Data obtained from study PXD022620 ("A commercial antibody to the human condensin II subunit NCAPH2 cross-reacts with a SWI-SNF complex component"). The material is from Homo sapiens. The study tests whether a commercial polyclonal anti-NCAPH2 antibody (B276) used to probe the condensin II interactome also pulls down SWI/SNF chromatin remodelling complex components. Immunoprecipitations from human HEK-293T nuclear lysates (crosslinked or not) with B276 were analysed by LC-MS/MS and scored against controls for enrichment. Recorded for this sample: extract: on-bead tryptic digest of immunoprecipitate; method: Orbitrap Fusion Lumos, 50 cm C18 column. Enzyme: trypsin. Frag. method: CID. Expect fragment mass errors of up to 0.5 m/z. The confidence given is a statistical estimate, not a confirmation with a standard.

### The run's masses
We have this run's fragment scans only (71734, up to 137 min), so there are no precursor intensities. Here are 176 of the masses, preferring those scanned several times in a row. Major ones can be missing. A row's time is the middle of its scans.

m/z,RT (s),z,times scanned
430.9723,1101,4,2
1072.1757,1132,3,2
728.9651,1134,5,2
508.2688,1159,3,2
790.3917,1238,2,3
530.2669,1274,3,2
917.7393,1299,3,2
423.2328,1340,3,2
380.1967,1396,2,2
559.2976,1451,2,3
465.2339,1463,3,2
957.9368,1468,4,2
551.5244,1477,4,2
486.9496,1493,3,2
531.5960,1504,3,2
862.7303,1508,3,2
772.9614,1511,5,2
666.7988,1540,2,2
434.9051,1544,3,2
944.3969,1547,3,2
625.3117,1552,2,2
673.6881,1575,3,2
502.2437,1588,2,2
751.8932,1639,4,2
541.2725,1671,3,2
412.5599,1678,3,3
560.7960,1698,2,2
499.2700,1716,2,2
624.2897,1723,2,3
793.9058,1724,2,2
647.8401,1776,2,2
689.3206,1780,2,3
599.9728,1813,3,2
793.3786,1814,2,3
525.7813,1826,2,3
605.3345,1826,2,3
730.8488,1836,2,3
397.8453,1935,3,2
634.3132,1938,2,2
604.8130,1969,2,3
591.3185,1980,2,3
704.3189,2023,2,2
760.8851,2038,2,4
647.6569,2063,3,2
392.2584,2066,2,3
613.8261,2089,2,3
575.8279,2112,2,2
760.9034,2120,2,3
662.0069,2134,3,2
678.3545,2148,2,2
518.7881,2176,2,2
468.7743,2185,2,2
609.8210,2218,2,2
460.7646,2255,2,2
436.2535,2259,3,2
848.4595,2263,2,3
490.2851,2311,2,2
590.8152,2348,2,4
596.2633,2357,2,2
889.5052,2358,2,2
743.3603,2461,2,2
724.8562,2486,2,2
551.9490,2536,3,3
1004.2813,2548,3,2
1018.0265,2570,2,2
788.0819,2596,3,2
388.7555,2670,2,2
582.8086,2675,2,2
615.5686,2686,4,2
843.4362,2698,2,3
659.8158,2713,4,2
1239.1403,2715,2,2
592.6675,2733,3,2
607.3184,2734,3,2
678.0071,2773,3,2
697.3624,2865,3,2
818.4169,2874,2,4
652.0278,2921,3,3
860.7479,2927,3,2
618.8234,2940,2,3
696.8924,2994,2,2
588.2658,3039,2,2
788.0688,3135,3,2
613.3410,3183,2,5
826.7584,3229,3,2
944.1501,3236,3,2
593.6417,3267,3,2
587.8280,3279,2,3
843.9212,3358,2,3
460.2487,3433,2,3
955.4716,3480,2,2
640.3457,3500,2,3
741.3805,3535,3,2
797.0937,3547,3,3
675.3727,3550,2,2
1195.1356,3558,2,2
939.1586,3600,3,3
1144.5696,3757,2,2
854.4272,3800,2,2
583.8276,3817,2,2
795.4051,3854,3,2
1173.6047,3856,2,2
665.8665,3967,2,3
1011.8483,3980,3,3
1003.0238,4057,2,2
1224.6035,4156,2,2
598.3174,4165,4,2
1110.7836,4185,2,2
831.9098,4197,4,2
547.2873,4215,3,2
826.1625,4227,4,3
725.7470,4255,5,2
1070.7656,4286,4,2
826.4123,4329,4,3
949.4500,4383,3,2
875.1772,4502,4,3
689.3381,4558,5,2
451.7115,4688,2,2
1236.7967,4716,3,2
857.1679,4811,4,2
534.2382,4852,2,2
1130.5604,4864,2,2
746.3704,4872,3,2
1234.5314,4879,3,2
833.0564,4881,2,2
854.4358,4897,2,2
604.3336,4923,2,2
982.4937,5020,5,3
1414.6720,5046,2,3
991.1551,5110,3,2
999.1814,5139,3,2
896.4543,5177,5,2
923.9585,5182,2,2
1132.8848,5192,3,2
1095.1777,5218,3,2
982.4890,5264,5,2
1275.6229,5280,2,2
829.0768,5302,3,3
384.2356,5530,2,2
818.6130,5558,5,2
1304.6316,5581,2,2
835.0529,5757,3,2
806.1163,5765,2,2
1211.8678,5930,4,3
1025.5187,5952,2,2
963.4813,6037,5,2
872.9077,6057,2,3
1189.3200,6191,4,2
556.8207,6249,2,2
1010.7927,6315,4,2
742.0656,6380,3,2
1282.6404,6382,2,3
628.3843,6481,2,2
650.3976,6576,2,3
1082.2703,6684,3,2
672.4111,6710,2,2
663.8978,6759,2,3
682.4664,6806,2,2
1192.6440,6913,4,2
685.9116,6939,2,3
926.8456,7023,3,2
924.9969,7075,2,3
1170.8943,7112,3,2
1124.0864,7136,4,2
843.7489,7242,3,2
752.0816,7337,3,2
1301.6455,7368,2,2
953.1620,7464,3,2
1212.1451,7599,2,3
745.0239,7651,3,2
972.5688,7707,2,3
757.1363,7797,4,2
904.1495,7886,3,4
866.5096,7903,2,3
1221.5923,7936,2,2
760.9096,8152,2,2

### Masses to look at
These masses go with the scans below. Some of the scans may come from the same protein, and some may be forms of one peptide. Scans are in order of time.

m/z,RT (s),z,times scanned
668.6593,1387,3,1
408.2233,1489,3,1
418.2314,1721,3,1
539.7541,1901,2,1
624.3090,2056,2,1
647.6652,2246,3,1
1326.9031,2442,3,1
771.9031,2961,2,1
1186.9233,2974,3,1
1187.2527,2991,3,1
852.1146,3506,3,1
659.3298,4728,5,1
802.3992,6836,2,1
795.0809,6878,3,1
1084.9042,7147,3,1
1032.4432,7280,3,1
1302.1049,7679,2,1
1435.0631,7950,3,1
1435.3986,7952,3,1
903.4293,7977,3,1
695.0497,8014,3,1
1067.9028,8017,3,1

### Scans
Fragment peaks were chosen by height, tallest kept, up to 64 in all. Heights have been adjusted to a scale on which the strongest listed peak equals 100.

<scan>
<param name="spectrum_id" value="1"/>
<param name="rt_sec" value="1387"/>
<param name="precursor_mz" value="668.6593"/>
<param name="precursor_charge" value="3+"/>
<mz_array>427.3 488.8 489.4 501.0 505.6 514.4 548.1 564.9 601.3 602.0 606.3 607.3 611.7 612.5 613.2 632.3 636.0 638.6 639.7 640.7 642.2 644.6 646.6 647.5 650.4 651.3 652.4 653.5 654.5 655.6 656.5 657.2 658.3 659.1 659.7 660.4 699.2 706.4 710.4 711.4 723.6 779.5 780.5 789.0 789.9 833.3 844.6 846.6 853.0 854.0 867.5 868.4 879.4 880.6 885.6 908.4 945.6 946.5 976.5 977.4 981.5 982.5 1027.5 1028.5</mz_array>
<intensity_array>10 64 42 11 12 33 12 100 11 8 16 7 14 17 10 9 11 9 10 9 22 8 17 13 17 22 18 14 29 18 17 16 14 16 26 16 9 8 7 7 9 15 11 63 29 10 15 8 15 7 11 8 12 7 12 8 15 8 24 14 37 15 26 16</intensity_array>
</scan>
Proposed peptide: no peptide assigned

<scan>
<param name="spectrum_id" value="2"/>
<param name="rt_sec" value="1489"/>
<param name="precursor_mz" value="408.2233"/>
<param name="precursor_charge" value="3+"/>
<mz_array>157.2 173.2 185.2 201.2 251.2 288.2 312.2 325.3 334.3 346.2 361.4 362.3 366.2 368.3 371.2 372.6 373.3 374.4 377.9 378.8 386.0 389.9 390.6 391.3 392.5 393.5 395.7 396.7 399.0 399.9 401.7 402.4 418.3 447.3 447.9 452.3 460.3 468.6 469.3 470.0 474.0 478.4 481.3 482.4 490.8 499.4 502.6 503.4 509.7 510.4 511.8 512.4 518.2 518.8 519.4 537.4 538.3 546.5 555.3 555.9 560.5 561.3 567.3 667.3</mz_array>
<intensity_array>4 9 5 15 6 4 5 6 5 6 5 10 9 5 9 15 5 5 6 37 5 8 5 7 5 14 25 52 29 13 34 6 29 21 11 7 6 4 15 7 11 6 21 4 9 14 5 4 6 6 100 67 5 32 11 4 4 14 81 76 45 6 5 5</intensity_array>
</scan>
Proposed peptide: IEALQLHENR, strong
Source protein: Importin subunit alpha-8 (KPNA7, A9QM74)
Assigned peaks:
399.0,y6²⁺
418.3,y3
490.8,y8²⁺
546.5,y9-H2O²⁺
555.3,y4 or b5

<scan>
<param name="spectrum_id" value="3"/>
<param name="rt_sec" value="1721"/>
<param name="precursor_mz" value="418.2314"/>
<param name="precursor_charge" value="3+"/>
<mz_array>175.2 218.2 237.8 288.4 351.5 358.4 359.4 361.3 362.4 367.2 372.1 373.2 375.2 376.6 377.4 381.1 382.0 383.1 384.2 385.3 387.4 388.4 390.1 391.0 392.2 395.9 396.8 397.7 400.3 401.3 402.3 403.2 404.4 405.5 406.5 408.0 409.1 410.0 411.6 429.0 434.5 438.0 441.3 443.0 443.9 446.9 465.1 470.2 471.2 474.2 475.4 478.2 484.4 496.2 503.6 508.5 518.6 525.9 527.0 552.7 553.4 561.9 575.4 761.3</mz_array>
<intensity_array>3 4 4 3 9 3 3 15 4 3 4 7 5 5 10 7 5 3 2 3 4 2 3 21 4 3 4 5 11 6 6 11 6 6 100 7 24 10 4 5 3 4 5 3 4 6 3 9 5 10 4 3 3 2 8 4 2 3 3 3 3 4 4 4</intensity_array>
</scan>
Proposed peptide: EGSFKETITLK, very strong
Source protein: Integrator complex subunit 13 (INTS13, Q9NVM9)
Assigned peaks:
361.3,y3
362.4,y3 M+1
403.2,b4-H2O
474.2,y4
475.4,y4 M+1
575.4,y5

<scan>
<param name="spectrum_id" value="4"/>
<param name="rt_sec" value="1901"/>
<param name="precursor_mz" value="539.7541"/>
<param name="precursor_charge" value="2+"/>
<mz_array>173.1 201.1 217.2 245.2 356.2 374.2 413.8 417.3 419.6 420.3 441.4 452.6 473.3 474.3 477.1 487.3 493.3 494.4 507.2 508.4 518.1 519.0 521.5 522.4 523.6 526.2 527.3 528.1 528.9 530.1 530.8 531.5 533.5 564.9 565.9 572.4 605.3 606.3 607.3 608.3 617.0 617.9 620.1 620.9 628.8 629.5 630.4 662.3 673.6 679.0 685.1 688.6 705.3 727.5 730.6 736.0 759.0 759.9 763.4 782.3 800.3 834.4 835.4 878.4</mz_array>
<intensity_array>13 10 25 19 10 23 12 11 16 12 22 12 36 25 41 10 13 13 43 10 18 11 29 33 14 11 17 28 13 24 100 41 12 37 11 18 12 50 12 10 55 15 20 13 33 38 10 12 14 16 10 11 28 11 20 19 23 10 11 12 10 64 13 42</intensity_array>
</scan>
Proposed peptide: MIEVVCNDR, strong
Source protein: Ubiquitin-like protein 5 (UBL5, Q9BZL1)
Assigned peaks:
217.2,a2
245.2,b2
356.2,b3-H2O
374.2,b3
473.3,b4
507.2,y4
508.4,y4 M+1
530.8,precursor-H2O²⁺
572.4,b5
606.3,y5
607.3,y5 M+1
705.3,y6
834.4,y7
835.4,y7 M+1

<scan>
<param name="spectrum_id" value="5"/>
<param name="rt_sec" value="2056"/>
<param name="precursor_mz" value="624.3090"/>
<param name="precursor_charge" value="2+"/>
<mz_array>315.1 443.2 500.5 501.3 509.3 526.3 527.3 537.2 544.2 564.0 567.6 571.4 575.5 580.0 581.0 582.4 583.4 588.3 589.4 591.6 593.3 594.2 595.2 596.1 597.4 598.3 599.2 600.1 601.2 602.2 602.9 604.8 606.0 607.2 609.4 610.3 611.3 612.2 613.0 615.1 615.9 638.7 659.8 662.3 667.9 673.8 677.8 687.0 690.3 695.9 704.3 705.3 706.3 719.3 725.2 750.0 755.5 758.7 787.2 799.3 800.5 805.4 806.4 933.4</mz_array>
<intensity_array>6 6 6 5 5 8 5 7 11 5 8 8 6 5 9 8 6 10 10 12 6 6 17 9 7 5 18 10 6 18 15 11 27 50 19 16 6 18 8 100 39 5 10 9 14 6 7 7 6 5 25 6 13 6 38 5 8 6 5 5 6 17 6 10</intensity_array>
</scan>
Proposed peptide: SGGLQTPECLSR, strong
Source protein: Forkhead box protein K1 (FOXK1, P85037)
Assigned peaks:
315.1,b4
443.2,b5
526.3,b6-H2O
544.2,b6
581.0,y11²⁺
607.2,y5
615.1,precursor-H2O²⁺
704.3,y6
705.3,y6 M+1
805.4,y7
806.4,y7 M+1
933.4,y8

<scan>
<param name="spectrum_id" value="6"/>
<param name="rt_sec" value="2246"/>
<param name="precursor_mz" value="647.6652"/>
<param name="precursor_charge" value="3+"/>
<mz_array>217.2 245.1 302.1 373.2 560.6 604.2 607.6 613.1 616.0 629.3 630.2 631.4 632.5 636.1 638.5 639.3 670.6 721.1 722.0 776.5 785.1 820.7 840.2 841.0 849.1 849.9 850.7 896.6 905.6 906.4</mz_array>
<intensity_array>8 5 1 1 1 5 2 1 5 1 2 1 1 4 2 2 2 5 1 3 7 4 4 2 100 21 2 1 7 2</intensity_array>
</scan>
Proposed peptide: SETDGNVHPLDKKEMLK, strong
Source protein: Microtubule-actin cross-linking factor 1, isoforms 1/2/3/4/5 (MACF1, Q9UPN3)
Assigned peaks:
217.2,b2
604.2,b6
638.5,b12-H2O²⁺
776.5,y6
840.2,b8
841.0,b8 M+1

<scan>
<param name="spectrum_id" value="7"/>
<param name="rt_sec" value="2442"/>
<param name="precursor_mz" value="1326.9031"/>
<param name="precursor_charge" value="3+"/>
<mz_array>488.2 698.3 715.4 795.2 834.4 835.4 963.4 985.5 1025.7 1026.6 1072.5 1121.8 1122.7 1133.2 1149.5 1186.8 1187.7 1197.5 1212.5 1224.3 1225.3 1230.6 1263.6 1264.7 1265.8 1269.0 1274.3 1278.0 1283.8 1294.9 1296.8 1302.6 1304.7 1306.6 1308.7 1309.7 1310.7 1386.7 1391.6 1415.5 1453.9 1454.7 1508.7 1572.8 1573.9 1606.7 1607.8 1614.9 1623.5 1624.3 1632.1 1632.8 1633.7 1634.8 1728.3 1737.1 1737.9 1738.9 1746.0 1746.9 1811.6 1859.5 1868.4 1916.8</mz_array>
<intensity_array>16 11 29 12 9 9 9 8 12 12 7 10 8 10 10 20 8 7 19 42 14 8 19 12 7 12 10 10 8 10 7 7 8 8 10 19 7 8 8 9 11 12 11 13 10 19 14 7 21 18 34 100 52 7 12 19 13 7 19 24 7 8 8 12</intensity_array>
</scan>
Proposed peptide: KDDENIPMETEETHLEETTESQ(deam)QNGEEGTSTPEDK, very weak; else KDDENIPMETEETHLEETTESQQNGEEGTSTPEDK as its M+1 isotope, very weak; else KDDENIPMETEETHLEETTESQQN(deam)GEEGTSTPEDK, very weak
Source protein: SWI/SNF-related matrix-associated actin-dependent regulator of chromatin subfamily E member 1 (SMARCE1, Q969G3), if the peptide is right
Assigned peaks, assuming the first:
488.2,b4 or y4
698.3,b6-NH3
715.4,b6
834.4,y8
963.4,y9
1025.7,y19-H2O²⁺
1072.5,b9
1149.5,y11
1186.8,b20²⁺
1224.3,y22²⁺
1263.6,y12
1264.7,y12 M+1
1294.9,b22²⁺
1302.6,b11
1391.6,y13
1415.5,b24²⁺
1508.7,b26²⁺
1632.8,y29²⁺
1868.4,y33²⁺
1916.8,b34²⁺ or y34-H2O²⁺

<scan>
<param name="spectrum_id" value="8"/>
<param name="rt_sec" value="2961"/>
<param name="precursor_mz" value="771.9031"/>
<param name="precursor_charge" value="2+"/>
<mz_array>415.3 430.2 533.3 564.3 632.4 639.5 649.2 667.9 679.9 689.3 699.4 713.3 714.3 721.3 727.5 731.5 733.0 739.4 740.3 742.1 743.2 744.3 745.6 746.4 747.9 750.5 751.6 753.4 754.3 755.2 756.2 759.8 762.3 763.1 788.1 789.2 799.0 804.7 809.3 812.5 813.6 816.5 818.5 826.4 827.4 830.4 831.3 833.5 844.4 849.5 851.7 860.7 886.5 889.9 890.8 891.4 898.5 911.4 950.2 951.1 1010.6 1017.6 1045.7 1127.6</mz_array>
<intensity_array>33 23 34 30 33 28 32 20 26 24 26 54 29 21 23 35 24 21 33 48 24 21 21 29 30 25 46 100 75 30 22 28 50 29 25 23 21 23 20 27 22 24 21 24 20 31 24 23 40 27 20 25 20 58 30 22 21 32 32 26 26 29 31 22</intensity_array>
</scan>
Proposed peptide: ALQEGAEIVVCTPGR, strong
Source protein: ATP-dependent RNA helicase DDX42 (DDX42, Q86XP3)
Assigned peaks:
430.2,y4
533.3,y5
632.4,y6
679.9,y13²⁺
699.4,b7
731.5,y7
812.5,b8
844.4,y8
911.4,b9
1010.6,b10

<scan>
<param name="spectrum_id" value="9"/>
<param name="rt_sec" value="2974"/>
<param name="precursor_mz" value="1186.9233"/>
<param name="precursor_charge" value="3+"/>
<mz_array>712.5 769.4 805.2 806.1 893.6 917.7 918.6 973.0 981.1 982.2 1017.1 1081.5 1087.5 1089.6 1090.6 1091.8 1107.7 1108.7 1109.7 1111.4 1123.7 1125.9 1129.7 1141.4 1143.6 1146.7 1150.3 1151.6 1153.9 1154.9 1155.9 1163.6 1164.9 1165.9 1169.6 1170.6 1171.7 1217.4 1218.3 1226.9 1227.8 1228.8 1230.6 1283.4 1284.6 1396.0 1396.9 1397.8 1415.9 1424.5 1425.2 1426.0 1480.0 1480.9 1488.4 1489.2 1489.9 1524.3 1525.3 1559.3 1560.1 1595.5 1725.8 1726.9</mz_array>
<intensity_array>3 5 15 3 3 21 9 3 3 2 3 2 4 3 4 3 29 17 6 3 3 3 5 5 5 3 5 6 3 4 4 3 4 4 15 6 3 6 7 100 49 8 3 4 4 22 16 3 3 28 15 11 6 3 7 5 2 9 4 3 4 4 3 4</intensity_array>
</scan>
Proposed peptide: DLAAAAAQGPQLPPPQAQPQPSGTGGGVSGQDRYDR, strong
Source protein: Interferon regulatory factor 2-binding protein 1 (IRF2BP1, Q8IU81)
Assigned peaks:
769.4,b9
805.2,y16²⁺
917.7,y18²⁺
1017.1,y20²⁺
1089.6,b12-H2O
1090.6,b12-NH3
1091.8,b12-NH3 M+1
1107.7,b12
1108.7,b12 M+1
1129.7,y22²⁺
1226.9,y24²⁺
1284.6,b14-NH3
1396.0,y27²⁺
1424.5,y28²⁺ or y14
1488.4,y29²⁺
1559.3,y31²⁺
1725.8,b18
1726.9,b18 M+1

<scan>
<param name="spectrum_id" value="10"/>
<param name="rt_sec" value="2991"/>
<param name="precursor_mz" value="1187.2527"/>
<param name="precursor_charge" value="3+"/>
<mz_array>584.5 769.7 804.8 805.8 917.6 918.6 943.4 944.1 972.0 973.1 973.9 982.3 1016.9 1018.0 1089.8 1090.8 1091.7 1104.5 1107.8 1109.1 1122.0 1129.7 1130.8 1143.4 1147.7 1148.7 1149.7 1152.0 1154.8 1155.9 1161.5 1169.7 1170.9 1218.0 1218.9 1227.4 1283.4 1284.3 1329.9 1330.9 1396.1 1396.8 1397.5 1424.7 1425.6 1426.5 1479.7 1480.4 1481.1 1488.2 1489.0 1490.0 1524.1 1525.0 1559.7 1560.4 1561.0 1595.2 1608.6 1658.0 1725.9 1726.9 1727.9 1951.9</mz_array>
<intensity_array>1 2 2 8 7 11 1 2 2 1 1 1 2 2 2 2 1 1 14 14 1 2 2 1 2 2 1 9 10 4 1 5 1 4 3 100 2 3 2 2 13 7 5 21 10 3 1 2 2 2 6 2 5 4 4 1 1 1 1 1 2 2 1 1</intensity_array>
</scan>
Proposed peptide: DLAAAAAQGPQLPPPQ(deam)AQPQPSGTGGGVSGQDRYDR, very weak; else DLAAAAAQGPQLPPPQAQPQPSGTGGGVSGQ(deam)DRYDR, very weak; else DLAAAAAQGPQLPPPQAQ(deam)PQPSGTGGGVSGQDRYDR, very weak; else DLAAAAAQGPQLPPPQAQPQ(deam)PSGTGGGVSGQDRYDR, very weak
Same sequence; the site is what is uncertain.
Source protein: Interferon regulatory factor 2-binding protein 1 (IRF2BP1, Q8IU81), if the peptide is right
Assigned peaks, assuming the first:
917.6,y18²⁺
1107.8,b12
1169.7,y23-H2O²⁺
1227.4,y24²⁺
1396.1,y27²⁺
1424.7,y14 or y28²⁺
1489.0,y29²⁺
1524.1,y30²⁺
1559.7,y31²⁺

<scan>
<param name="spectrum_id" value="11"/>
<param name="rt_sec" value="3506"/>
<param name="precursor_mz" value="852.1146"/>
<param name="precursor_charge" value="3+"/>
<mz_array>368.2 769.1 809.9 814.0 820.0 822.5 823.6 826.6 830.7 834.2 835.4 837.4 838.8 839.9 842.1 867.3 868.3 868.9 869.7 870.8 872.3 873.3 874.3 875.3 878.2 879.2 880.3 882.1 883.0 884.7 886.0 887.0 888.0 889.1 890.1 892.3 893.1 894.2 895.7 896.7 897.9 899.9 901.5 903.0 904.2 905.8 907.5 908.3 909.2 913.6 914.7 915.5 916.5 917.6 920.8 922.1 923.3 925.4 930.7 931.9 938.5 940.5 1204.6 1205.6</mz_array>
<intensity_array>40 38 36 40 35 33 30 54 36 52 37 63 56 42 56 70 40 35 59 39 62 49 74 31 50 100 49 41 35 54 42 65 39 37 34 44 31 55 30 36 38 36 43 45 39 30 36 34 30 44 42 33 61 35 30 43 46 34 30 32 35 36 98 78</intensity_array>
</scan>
Proposed peptide: GGLDRFQAAVQTTCDLMSLVTKAK as its M+1 isotope, weak
Source protein: Phosphorylase b kinase regulatory subunit alpha, skeletal muscle isoform (PHKA1, P46020), if the peptide is right
Assigned peaks:
838.8,b16²⁺
895.7,b17-H2O²⁺
916.5,b9
917.6,b9 M+1

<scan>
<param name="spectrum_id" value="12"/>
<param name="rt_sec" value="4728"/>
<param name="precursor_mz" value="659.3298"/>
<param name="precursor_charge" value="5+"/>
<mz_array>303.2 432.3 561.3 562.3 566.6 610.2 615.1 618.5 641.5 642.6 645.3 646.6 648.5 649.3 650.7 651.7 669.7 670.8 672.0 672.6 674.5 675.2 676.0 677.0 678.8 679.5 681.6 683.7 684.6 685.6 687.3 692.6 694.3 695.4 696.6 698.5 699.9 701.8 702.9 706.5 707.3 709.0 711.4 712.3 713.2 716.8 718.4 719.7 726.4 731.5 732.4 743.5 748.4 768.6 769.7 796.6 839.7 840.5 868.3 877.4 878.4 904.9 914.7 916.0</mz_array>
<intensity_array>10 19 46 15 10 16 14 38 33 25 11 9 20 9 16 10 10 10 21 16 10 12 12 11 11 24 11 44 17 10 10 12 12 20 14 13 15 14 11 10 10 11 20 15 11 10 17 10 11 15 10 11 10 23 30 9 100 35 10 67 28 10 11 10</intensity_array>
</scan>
Proposed peptide: unidentified

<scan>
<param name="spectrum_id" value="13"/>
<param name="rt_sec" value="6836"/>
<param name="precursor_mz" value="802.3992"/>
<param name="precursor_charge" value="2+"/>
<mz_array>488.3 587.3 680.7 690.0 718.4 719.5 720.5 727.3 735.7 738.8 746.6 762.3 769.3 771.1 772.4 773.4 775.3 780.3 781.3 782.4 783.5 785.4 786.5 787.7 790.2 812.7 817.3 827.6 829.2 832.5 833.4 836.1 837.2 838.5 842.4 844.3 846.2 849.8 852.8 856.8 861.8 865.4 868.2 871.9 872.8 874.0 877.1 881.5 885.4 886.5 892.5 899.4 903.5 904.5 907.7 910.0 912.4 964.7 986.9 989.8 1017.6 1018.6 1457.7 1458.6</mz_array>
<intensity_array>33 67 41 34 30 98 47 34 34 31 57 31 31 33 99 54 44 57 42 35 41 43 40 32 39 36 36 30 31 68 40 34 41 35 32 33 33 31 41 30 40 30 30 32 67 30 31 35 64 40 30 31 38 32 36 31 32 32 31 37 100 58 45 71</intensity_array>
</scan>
Proposed peptide: [+42.0106]-AMDQVNALCEQLVK, strong
Source protein: Exportin-5 (XPO5, Q9HAV4)
Assigned peaks:
488.3,b4
587.3,b5
719.5,y6
720.5,y6 M+1
772.4,b7
773.4,b7 M+1
832.5,y7
833.4,y7 M+1
885.4,b8
886.5,b8 M+1
903.5,y8
1017.6,y9
1018.6,y9 M+1
1457.7,b13

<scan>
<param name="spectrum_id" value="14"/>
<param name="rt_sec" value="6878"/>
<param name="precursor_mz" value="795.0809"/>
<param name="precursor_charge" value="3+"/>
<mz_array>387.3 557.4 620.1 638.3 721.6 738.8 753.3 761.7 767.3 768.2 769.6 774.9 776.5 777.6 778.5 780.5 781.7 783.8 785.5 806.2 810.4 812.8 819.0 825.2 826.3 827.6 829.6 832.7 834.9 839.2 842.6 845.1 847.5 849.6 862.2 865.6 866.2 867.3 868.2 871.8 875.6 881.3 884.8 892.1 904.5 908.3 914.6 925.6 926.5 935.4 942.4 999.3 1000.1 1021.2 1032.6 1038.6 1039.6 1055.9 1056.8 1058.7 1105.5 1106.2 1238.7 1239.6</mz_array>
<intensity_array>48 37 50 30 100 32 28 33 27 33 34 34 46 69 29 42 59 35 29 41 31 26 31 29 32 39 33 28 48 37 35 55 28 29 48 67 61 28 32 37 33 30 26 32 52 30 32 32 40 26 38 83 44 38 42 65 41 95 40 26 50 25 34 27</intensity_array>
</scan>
Proposed peptide: [-17.0265]-QNLSKEELIAELQDCEGLIVR, strong
Source protein: D-3-phosphoglycerate dehydrogenase (PHGDH, O43175)
Assigned peaks:
387.3,y3
557.4,y5
620.1,b11²⁺
638.3,y11²⁺
849.6,b15²⁺
904.5,y8
925.6,b8
942.4,b17²⁺
999.3,b18²⁺
1032.6,y9
1038.6,b9
1039.6,b9 M+1
1055.9,b19²⁺
1105.5,b20²⁺
1238.7,b11
1239.6,b11 M+1

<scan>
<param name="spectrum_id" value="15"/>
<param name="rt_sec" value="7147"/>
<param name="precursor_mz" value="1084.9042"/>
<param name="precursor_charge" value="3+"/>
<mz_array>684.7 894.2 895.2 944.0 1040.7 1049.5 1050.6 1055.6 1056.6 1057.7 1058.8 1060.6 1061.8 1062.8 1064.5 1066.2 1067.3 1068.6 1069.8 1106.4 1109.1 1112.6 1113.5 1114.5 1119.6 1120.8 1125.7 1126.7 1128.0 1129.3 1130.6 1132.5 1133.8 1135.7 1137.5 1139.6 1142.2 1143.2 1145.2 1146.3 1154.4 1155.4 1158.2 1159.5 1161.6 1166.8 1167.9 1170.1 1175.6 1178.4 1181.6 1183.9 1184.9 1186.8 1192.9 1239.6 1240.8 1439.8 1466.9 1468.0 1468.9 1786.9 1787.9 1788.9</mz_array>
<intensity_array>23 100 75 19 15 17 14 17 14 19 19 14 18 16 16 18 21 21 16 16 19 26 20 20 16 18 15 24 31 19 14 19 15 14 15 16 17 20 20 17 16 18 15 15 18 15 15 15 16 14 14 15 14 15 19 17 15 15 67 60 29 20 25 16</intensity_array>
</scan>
Proposed peptide: TALALAIAQELGSKVPFCPMVGSEVYSTEIK, strong
Source protein: RuvB-like 1 (RUVBL1, Q9Y265)
Assigned peaks:
684.7,b14²⁺
894.2,y16²⁺
1055.6,y9
1056.6,y9 M+1
1112.6,y10
1113.5,y10 M+1
1143.2,b23²⁺
1239.6,b13
1240.8,b13 M+1
1439.8,y13
1466.9,b15
1468.0,b15 M+1
1786.9,y16
1787.9,y16 M+1

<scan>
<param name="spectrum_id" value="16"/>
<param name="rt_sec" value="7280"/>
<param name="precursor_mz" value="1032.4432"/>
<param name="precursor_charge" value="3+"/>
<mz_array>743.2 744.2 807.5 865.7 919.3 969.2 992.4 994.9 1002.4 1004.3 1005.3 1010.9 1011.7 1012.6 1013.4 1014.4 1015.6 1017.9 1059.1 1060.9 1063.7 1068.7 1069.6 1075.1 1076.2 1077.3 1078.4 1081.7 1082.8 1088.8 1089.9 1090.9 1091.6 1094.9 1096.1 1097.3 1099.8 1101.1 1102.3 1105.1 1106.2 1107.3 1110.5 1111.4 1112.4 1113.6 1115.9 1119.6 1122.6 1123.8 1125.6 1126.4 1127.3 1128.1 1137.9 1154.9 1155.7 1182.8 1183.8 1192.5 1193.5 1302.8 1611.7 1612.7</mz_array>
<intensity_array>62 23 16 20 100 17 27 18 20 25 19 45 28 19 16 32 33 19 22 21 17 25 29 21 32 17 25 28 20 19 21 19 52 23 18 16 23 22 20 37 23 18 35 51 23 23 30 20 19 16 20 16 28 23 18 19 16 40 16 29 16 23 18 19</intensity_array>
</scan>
Proposed peptide: NGEEGMDIDDPFSGFPMGMGGFTNVNFGR, weak
Source protein: DnaJ homolog subfamily B member 1 (DNAJB1, P25685), if the peptide is right
Assigned peaks:
743.2,y14²⁺
807.5,y7
1010.9,y19²⁺
1014.4,b19²⁺
1068.7,y10
1125.6,y21²⁺
1611.7,b15
1612.7,b15 M+1

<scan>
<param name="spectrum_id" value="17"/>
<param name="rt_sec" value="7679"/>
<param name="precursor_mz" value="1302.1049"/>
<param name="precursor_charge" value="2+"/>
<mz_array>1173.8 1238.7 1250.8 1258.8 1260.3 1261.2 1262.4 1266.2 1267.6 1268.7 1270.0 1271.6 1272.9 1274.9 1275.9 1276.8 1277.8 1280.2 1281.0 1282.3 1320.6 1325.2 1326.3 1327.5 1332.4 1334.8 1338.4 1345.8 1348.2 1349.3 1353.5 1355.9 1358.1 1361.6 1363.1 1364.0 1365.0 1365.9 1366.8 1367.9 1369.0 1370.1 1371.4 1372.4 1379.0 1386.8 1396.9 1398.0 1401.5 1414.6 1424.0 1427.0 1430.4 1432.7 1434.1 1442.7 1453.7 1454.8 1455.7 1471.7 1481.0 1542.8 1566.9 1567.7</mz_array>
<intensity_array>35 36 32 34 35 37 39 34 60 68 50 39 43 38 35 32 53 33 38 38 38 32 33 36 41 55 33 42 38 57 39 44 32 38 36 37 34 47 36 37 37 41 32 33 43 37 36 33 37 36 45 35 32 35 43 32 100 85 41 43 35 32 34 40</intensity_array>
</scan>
Proposed peptide: TIELSDDDFLGECECTLGQIVSSK as its M+1 isotope, moderate
Source protein: Copine-3 (CPNE3, O75131), if the peptide is right
Assigned peaks:
1267.6,y12
1453.7,y14
1454.8,y14 M+1
1566.9,y15
1567.7,b14

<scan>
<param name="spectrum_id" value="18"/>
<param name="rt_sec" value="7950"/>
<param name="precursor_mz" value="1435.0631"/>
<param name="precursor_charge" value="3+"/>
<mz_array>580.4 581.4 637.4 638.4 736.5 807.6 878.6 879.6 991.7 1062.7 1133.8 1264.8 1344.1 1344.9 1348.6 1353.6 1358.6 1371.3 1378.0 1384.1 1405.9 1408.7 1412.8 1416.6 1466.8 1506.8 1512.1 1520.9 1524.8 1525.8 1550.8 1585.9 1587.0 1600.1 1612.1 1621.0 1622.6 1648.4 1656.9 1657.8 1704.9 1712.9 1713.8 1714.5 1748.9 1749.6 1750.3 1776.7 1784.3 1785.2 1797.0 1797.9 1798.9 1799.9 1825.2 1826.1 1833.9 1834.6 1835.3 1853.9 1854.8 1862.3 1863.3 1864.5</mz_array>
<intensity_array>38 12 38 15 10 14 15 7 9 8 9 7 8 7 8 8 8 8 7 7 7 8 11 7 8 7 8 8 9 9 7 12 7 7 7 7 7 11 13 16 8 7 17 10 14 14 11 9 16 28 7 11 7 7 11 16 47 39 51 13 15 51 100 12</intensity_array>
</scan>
Proposed peptide: LVNFIVSDSGAHVLNSWTQEDQN(deam)LQELMAALAAVGPPNPR, weak; else LVNFIVSDSGAHVLNSWTQEDQNLQ(deam)ELMAALAAVGPPNPR, very weak; else LVN(deam)FIVSDSGAHVLNSWTQEDQNLQELMAALAAVGPPNPR, very weak; else LVNFIVSDSGAHVLN(deam)SWTQEDQNLQELMAALAAVGPPNPR, very weak
Same sequence; the site is what is uncertain.
Source protein: Integrator complex subunit 13 (INTS13, Q9NVM9), if the peptide is right
Assigned peaks, assuming the first:
580.4,y5
581.4,y5 M+1
637.4,y6
638.4,y6 M+1
736.5,y7
807.6,y8
878.6,y9
879.6,y9 M+1
991.7,y10
1062.7,y11
1133.8,y12
1264.8,y13
1378.0,y14
1506.8,y15
1585.9,b28²⁺
1656.9,b30²⁺
1713.8,b31²⁺
1748.9,b32²⁺
1825.2,b34-H2O²⁺
1833.9,b34²⁺
1862.3,b35²⁺

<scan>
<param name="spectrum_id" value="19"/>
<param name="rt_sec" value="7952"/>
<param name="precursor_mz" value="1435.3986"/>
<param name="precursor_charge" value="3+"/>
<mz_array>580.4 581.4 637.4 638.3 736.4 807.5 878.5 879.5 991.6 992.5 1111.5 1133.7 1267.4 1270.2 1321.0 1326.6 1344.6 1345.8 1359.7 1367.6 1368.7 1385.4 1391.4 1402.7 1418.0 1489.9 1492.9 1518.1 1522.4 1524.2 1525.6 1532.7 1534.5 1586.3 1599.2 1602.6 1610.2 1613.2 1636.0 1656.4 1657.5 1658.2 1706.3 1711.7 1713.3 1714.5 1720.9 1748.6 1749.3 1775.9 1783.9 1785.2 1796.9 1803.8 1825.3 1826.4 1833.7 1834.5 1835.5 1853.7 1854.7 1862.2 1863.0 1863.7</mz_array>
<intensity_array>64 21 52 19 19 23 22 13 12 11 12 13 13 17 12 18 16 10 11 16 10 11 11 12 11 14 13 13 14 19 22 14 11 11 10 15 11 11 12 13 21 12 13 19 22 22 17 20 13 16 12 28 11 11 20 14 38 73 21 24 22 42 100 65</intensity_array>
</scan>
Proposed peptide: LVNFIVSDSGAHVLNSWTQEDQNLQELMAALAAVGPPNPR as its M+2 isotope, moderate
Source protein: Integrator complex subunit 13 (INTS13, Q9NVM9), if the peptide is right
Assigned peaks:
580.4,y5
581.4,y5 M+1
637.4,y6
638.3,y6 M+1
736.4,y7
807.5,y8
878.5,y9
879.5,y9 M+1
991.6,y10
1133.7,y12
1636.0,y30²⁺ or b16-H2O
1656.4,b30²⁺
1748.6,b32²⁺
1783.9,b33²⁺
1833.7,b34²⁺
1862.2,b35²⁺

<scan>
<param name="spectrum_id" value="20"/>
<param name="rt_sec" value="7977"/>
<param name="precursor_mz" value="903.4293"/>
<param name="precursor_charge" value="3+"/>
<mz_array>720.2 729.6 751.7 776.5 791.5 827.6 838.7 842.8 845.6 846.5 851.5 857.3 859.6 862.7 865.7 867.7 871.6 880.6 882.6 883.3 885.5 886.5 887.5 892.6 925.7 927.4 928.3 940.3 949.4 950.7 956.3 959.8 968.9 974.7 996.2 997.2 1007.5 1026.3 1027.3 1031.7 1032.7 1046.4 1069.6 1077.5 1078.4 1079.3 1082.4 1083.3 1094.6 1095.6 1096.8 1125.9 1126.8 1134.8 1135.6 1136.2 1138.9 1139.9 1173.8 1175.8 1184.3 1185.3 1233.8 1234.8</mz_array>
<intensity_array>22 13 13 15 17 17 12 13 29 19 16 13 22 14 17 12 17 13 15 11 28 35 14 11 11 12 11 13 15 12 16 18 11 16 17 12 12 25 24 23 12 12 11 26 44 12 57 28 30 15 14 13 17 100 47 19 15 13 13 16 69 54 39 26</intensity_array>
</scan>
Proposed peptide: ELVVNCCTEFIHLISSEANEICNK, strong
Source protein: Protein Dr1 (DR1, Q01658)
Assigned peaks:
729.6,y13²⁺
751.7,b13²⁺
791.5,y7
851.5,b15²⁺
859.6,y15²⁺
959.8,b17²⁺
974.7,y17²⁺
1007.5,y9
1026.3,y18²⁺
1077.5,y19²⁺ or y10-NH3
1094.6,y10
1095.6,y10 M+1
1134.8,y20²⁺
1184.3,y21²⁺
1233.8,y22²⁺

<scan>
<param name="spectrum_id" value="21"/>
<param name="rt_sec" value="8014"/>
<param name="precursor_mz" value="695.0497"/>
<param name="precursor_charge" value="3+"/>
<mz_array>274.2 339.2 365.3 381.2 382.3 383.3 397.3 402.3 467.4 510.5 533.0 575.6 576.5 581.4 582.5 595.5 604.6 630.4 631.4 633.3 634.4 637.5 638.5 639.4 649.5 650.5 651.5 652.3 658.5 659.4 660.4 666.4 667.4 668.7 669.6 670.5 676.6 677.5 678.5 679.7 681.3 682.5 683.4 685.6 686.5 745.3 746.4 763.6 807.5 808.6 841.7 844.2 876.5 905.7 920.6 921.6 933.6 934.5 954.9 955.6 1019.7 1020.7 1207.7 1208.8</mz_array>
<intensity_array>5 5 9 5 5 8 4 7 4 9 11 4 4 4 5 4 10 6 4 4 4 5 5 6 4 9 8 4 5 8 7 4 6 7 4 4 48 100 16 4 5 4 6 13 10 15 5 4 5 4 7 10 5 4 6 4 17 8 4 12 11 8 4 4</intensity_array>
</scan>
Proposed peptide: LGILPALEIVMGMDDLQVR, very strong
Source protein: Serine/threonine-protein phosphatase 4 regulatory subunit 3B (PPP4R3B, Q5MIZ7)
Assigned peaks:
274.2,y2
397.3,b4
402.3,y3
510.5,b10²⁺
533.0,y9²⁺
582.5,y10²⁺
604.6,b12²⁺
630.4,y5
650.5,a7
745.3,y6
746.4,y6 M+1
807.5,b8
844.2,y15²⁺
876.5,y7
920.6,b9
921.6,b9 M+1
933.6,y8
934.5,y8 M+1
1019.7,b10
1020.7,b10 M+1
1207.7,b12
1208.8,b12 M+1

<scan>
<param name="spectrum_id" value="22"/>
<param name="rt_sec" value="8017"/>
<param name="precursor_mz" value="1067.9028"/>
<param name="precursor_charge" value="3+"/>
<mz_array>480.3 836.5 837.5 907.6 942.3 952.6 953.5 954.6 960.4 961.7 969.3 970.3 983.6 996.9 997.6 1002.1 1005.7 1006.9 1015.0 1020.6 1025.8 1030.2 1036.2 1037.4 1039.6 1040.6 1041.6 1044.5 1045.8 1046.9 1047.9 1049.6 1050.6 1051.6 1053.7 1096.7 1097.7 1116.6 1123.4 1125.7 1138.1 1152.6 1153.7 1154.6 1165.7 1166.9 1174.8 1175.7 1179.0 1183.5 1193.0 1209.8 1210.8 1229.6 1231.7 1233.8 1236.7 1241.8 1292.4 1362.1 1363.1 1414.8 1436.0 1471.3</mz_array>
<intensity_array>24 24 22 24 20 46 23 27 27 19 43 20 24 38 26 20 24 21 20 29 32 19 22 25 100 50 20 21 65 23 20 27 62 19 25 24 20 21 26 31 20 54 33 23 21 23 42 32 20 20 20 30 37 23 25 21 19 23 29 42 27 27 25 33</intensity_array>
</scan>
Proposed peptide: LVNLISTLEILNLEDQGALLSDDEIFASR, strong
Source protein: DDB1- and CUL4-associated factor 1 (DCAF1, Q9Y4B6)
Assigned peaks:
480.3,y4
836.5,b8-H2O
952.6,y8
953.5,y8 M+1
969.3,b18²⁺
983.6,b9
996.9,y18²⁺
1025.8,b19²⁺
1039.6,y9
1040.6,y9 M+1
1053.7,y19²⁺
1096.7,b10
1097.7,b10 M+1
1125.7,b21²⁺
1152.6,y10
1153.7,y10 M+1
1174.8,y21²⁺
1183.5,b22²⁺
1209.8,b11
1362.1,b25²⁺
1471.3,b27²⁺

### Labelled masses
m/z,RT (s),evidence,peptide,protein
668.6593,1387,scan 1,unassigned,-
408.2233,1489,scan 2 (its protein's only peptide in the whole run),IEALQLHENR,KPNA7 (rests on one peptide)
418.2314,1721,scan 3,EGSFKETITLK,INTS13
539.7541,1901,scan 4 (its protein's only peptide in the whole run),MIEVVCNDR,UBL5 (rests on one peptide)
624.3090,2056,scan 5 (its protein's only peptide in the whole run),SGGLQTPECLSR,FOXK1 (rests on one peptide)
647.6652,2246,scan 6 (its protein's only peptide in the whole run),SETDGNVHPLDKKEMLK,MACF1 (rests on one peptide)
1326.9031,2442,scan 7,KDDENIPMETEETHLEETTESQ(deam)QNGEEGTSTPEDK (only a guess),"SMARCE1, if the peptide is right"
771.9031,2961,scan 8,ALQEGAEIVVCTPGR,DDX42
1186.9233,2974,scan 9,DLAAAAAQGPQLPPPQAQPQPSGTGGGVSGQDRYDR,IRF2BP1
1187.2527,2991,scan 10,DLAAAAAQGPQLPPPQ(deam)AQPQPSGTGGGVSGQDRYDR (only a guess),"IRF2BP1, if the peptide is right"
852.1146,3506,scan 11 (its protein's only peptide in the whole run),GGLDRFQAAVQTTCDLMSLVTKAK as its M+1 isotope (only a guess),"PHKA1, if the peptide is right (rests on one peptide)"
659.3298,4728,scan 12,unassigned,-
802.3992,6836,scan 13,[+42.0106]-AMDQVNALCEQLVK,XPO5
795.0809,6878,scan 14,[-17.0265]-QNLSKEELIAELQDCEGLIVR,PHGDH
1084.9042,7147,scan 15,TALALAIAQELGSKVPFCPMVGSEVYSTEIK,RUVBL1
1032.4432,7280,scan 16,NGEEGMDIDDPFSGFPMGMGGFTNVNFGR (uncertain),"DNAJB1, if the peptide is right"
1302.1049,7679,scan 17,TIELSDDDFLGECECTLGQIVSSK as its M+1 isotope (uncertain),"CPNE3, if the peptide is right"
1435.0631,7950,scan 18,LVNFIVSDSGAHVLNSWTQEDQN(deam)LQELMAALAAVGPPNPR (only a guess),"INTS13, if the peptide is right"
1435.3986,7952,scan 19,LVNFIVSDSGAHVLNSWTQEDQNLQELMAALAAVGPPNPR as its M+2 isotope (uncertain),"INTS13, if the peptide is right"
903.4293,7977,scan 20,ELVVNCCTEFIHLISSEANEICNK,DR1
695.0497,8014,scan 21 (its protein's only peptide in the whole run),LGILPALEIVMGMDDLQVR,PPP4R3B (rests on one peptide)
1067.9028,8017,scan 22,LVNLISTLEILNLEDQGALLSDDEIFASR,DCAF1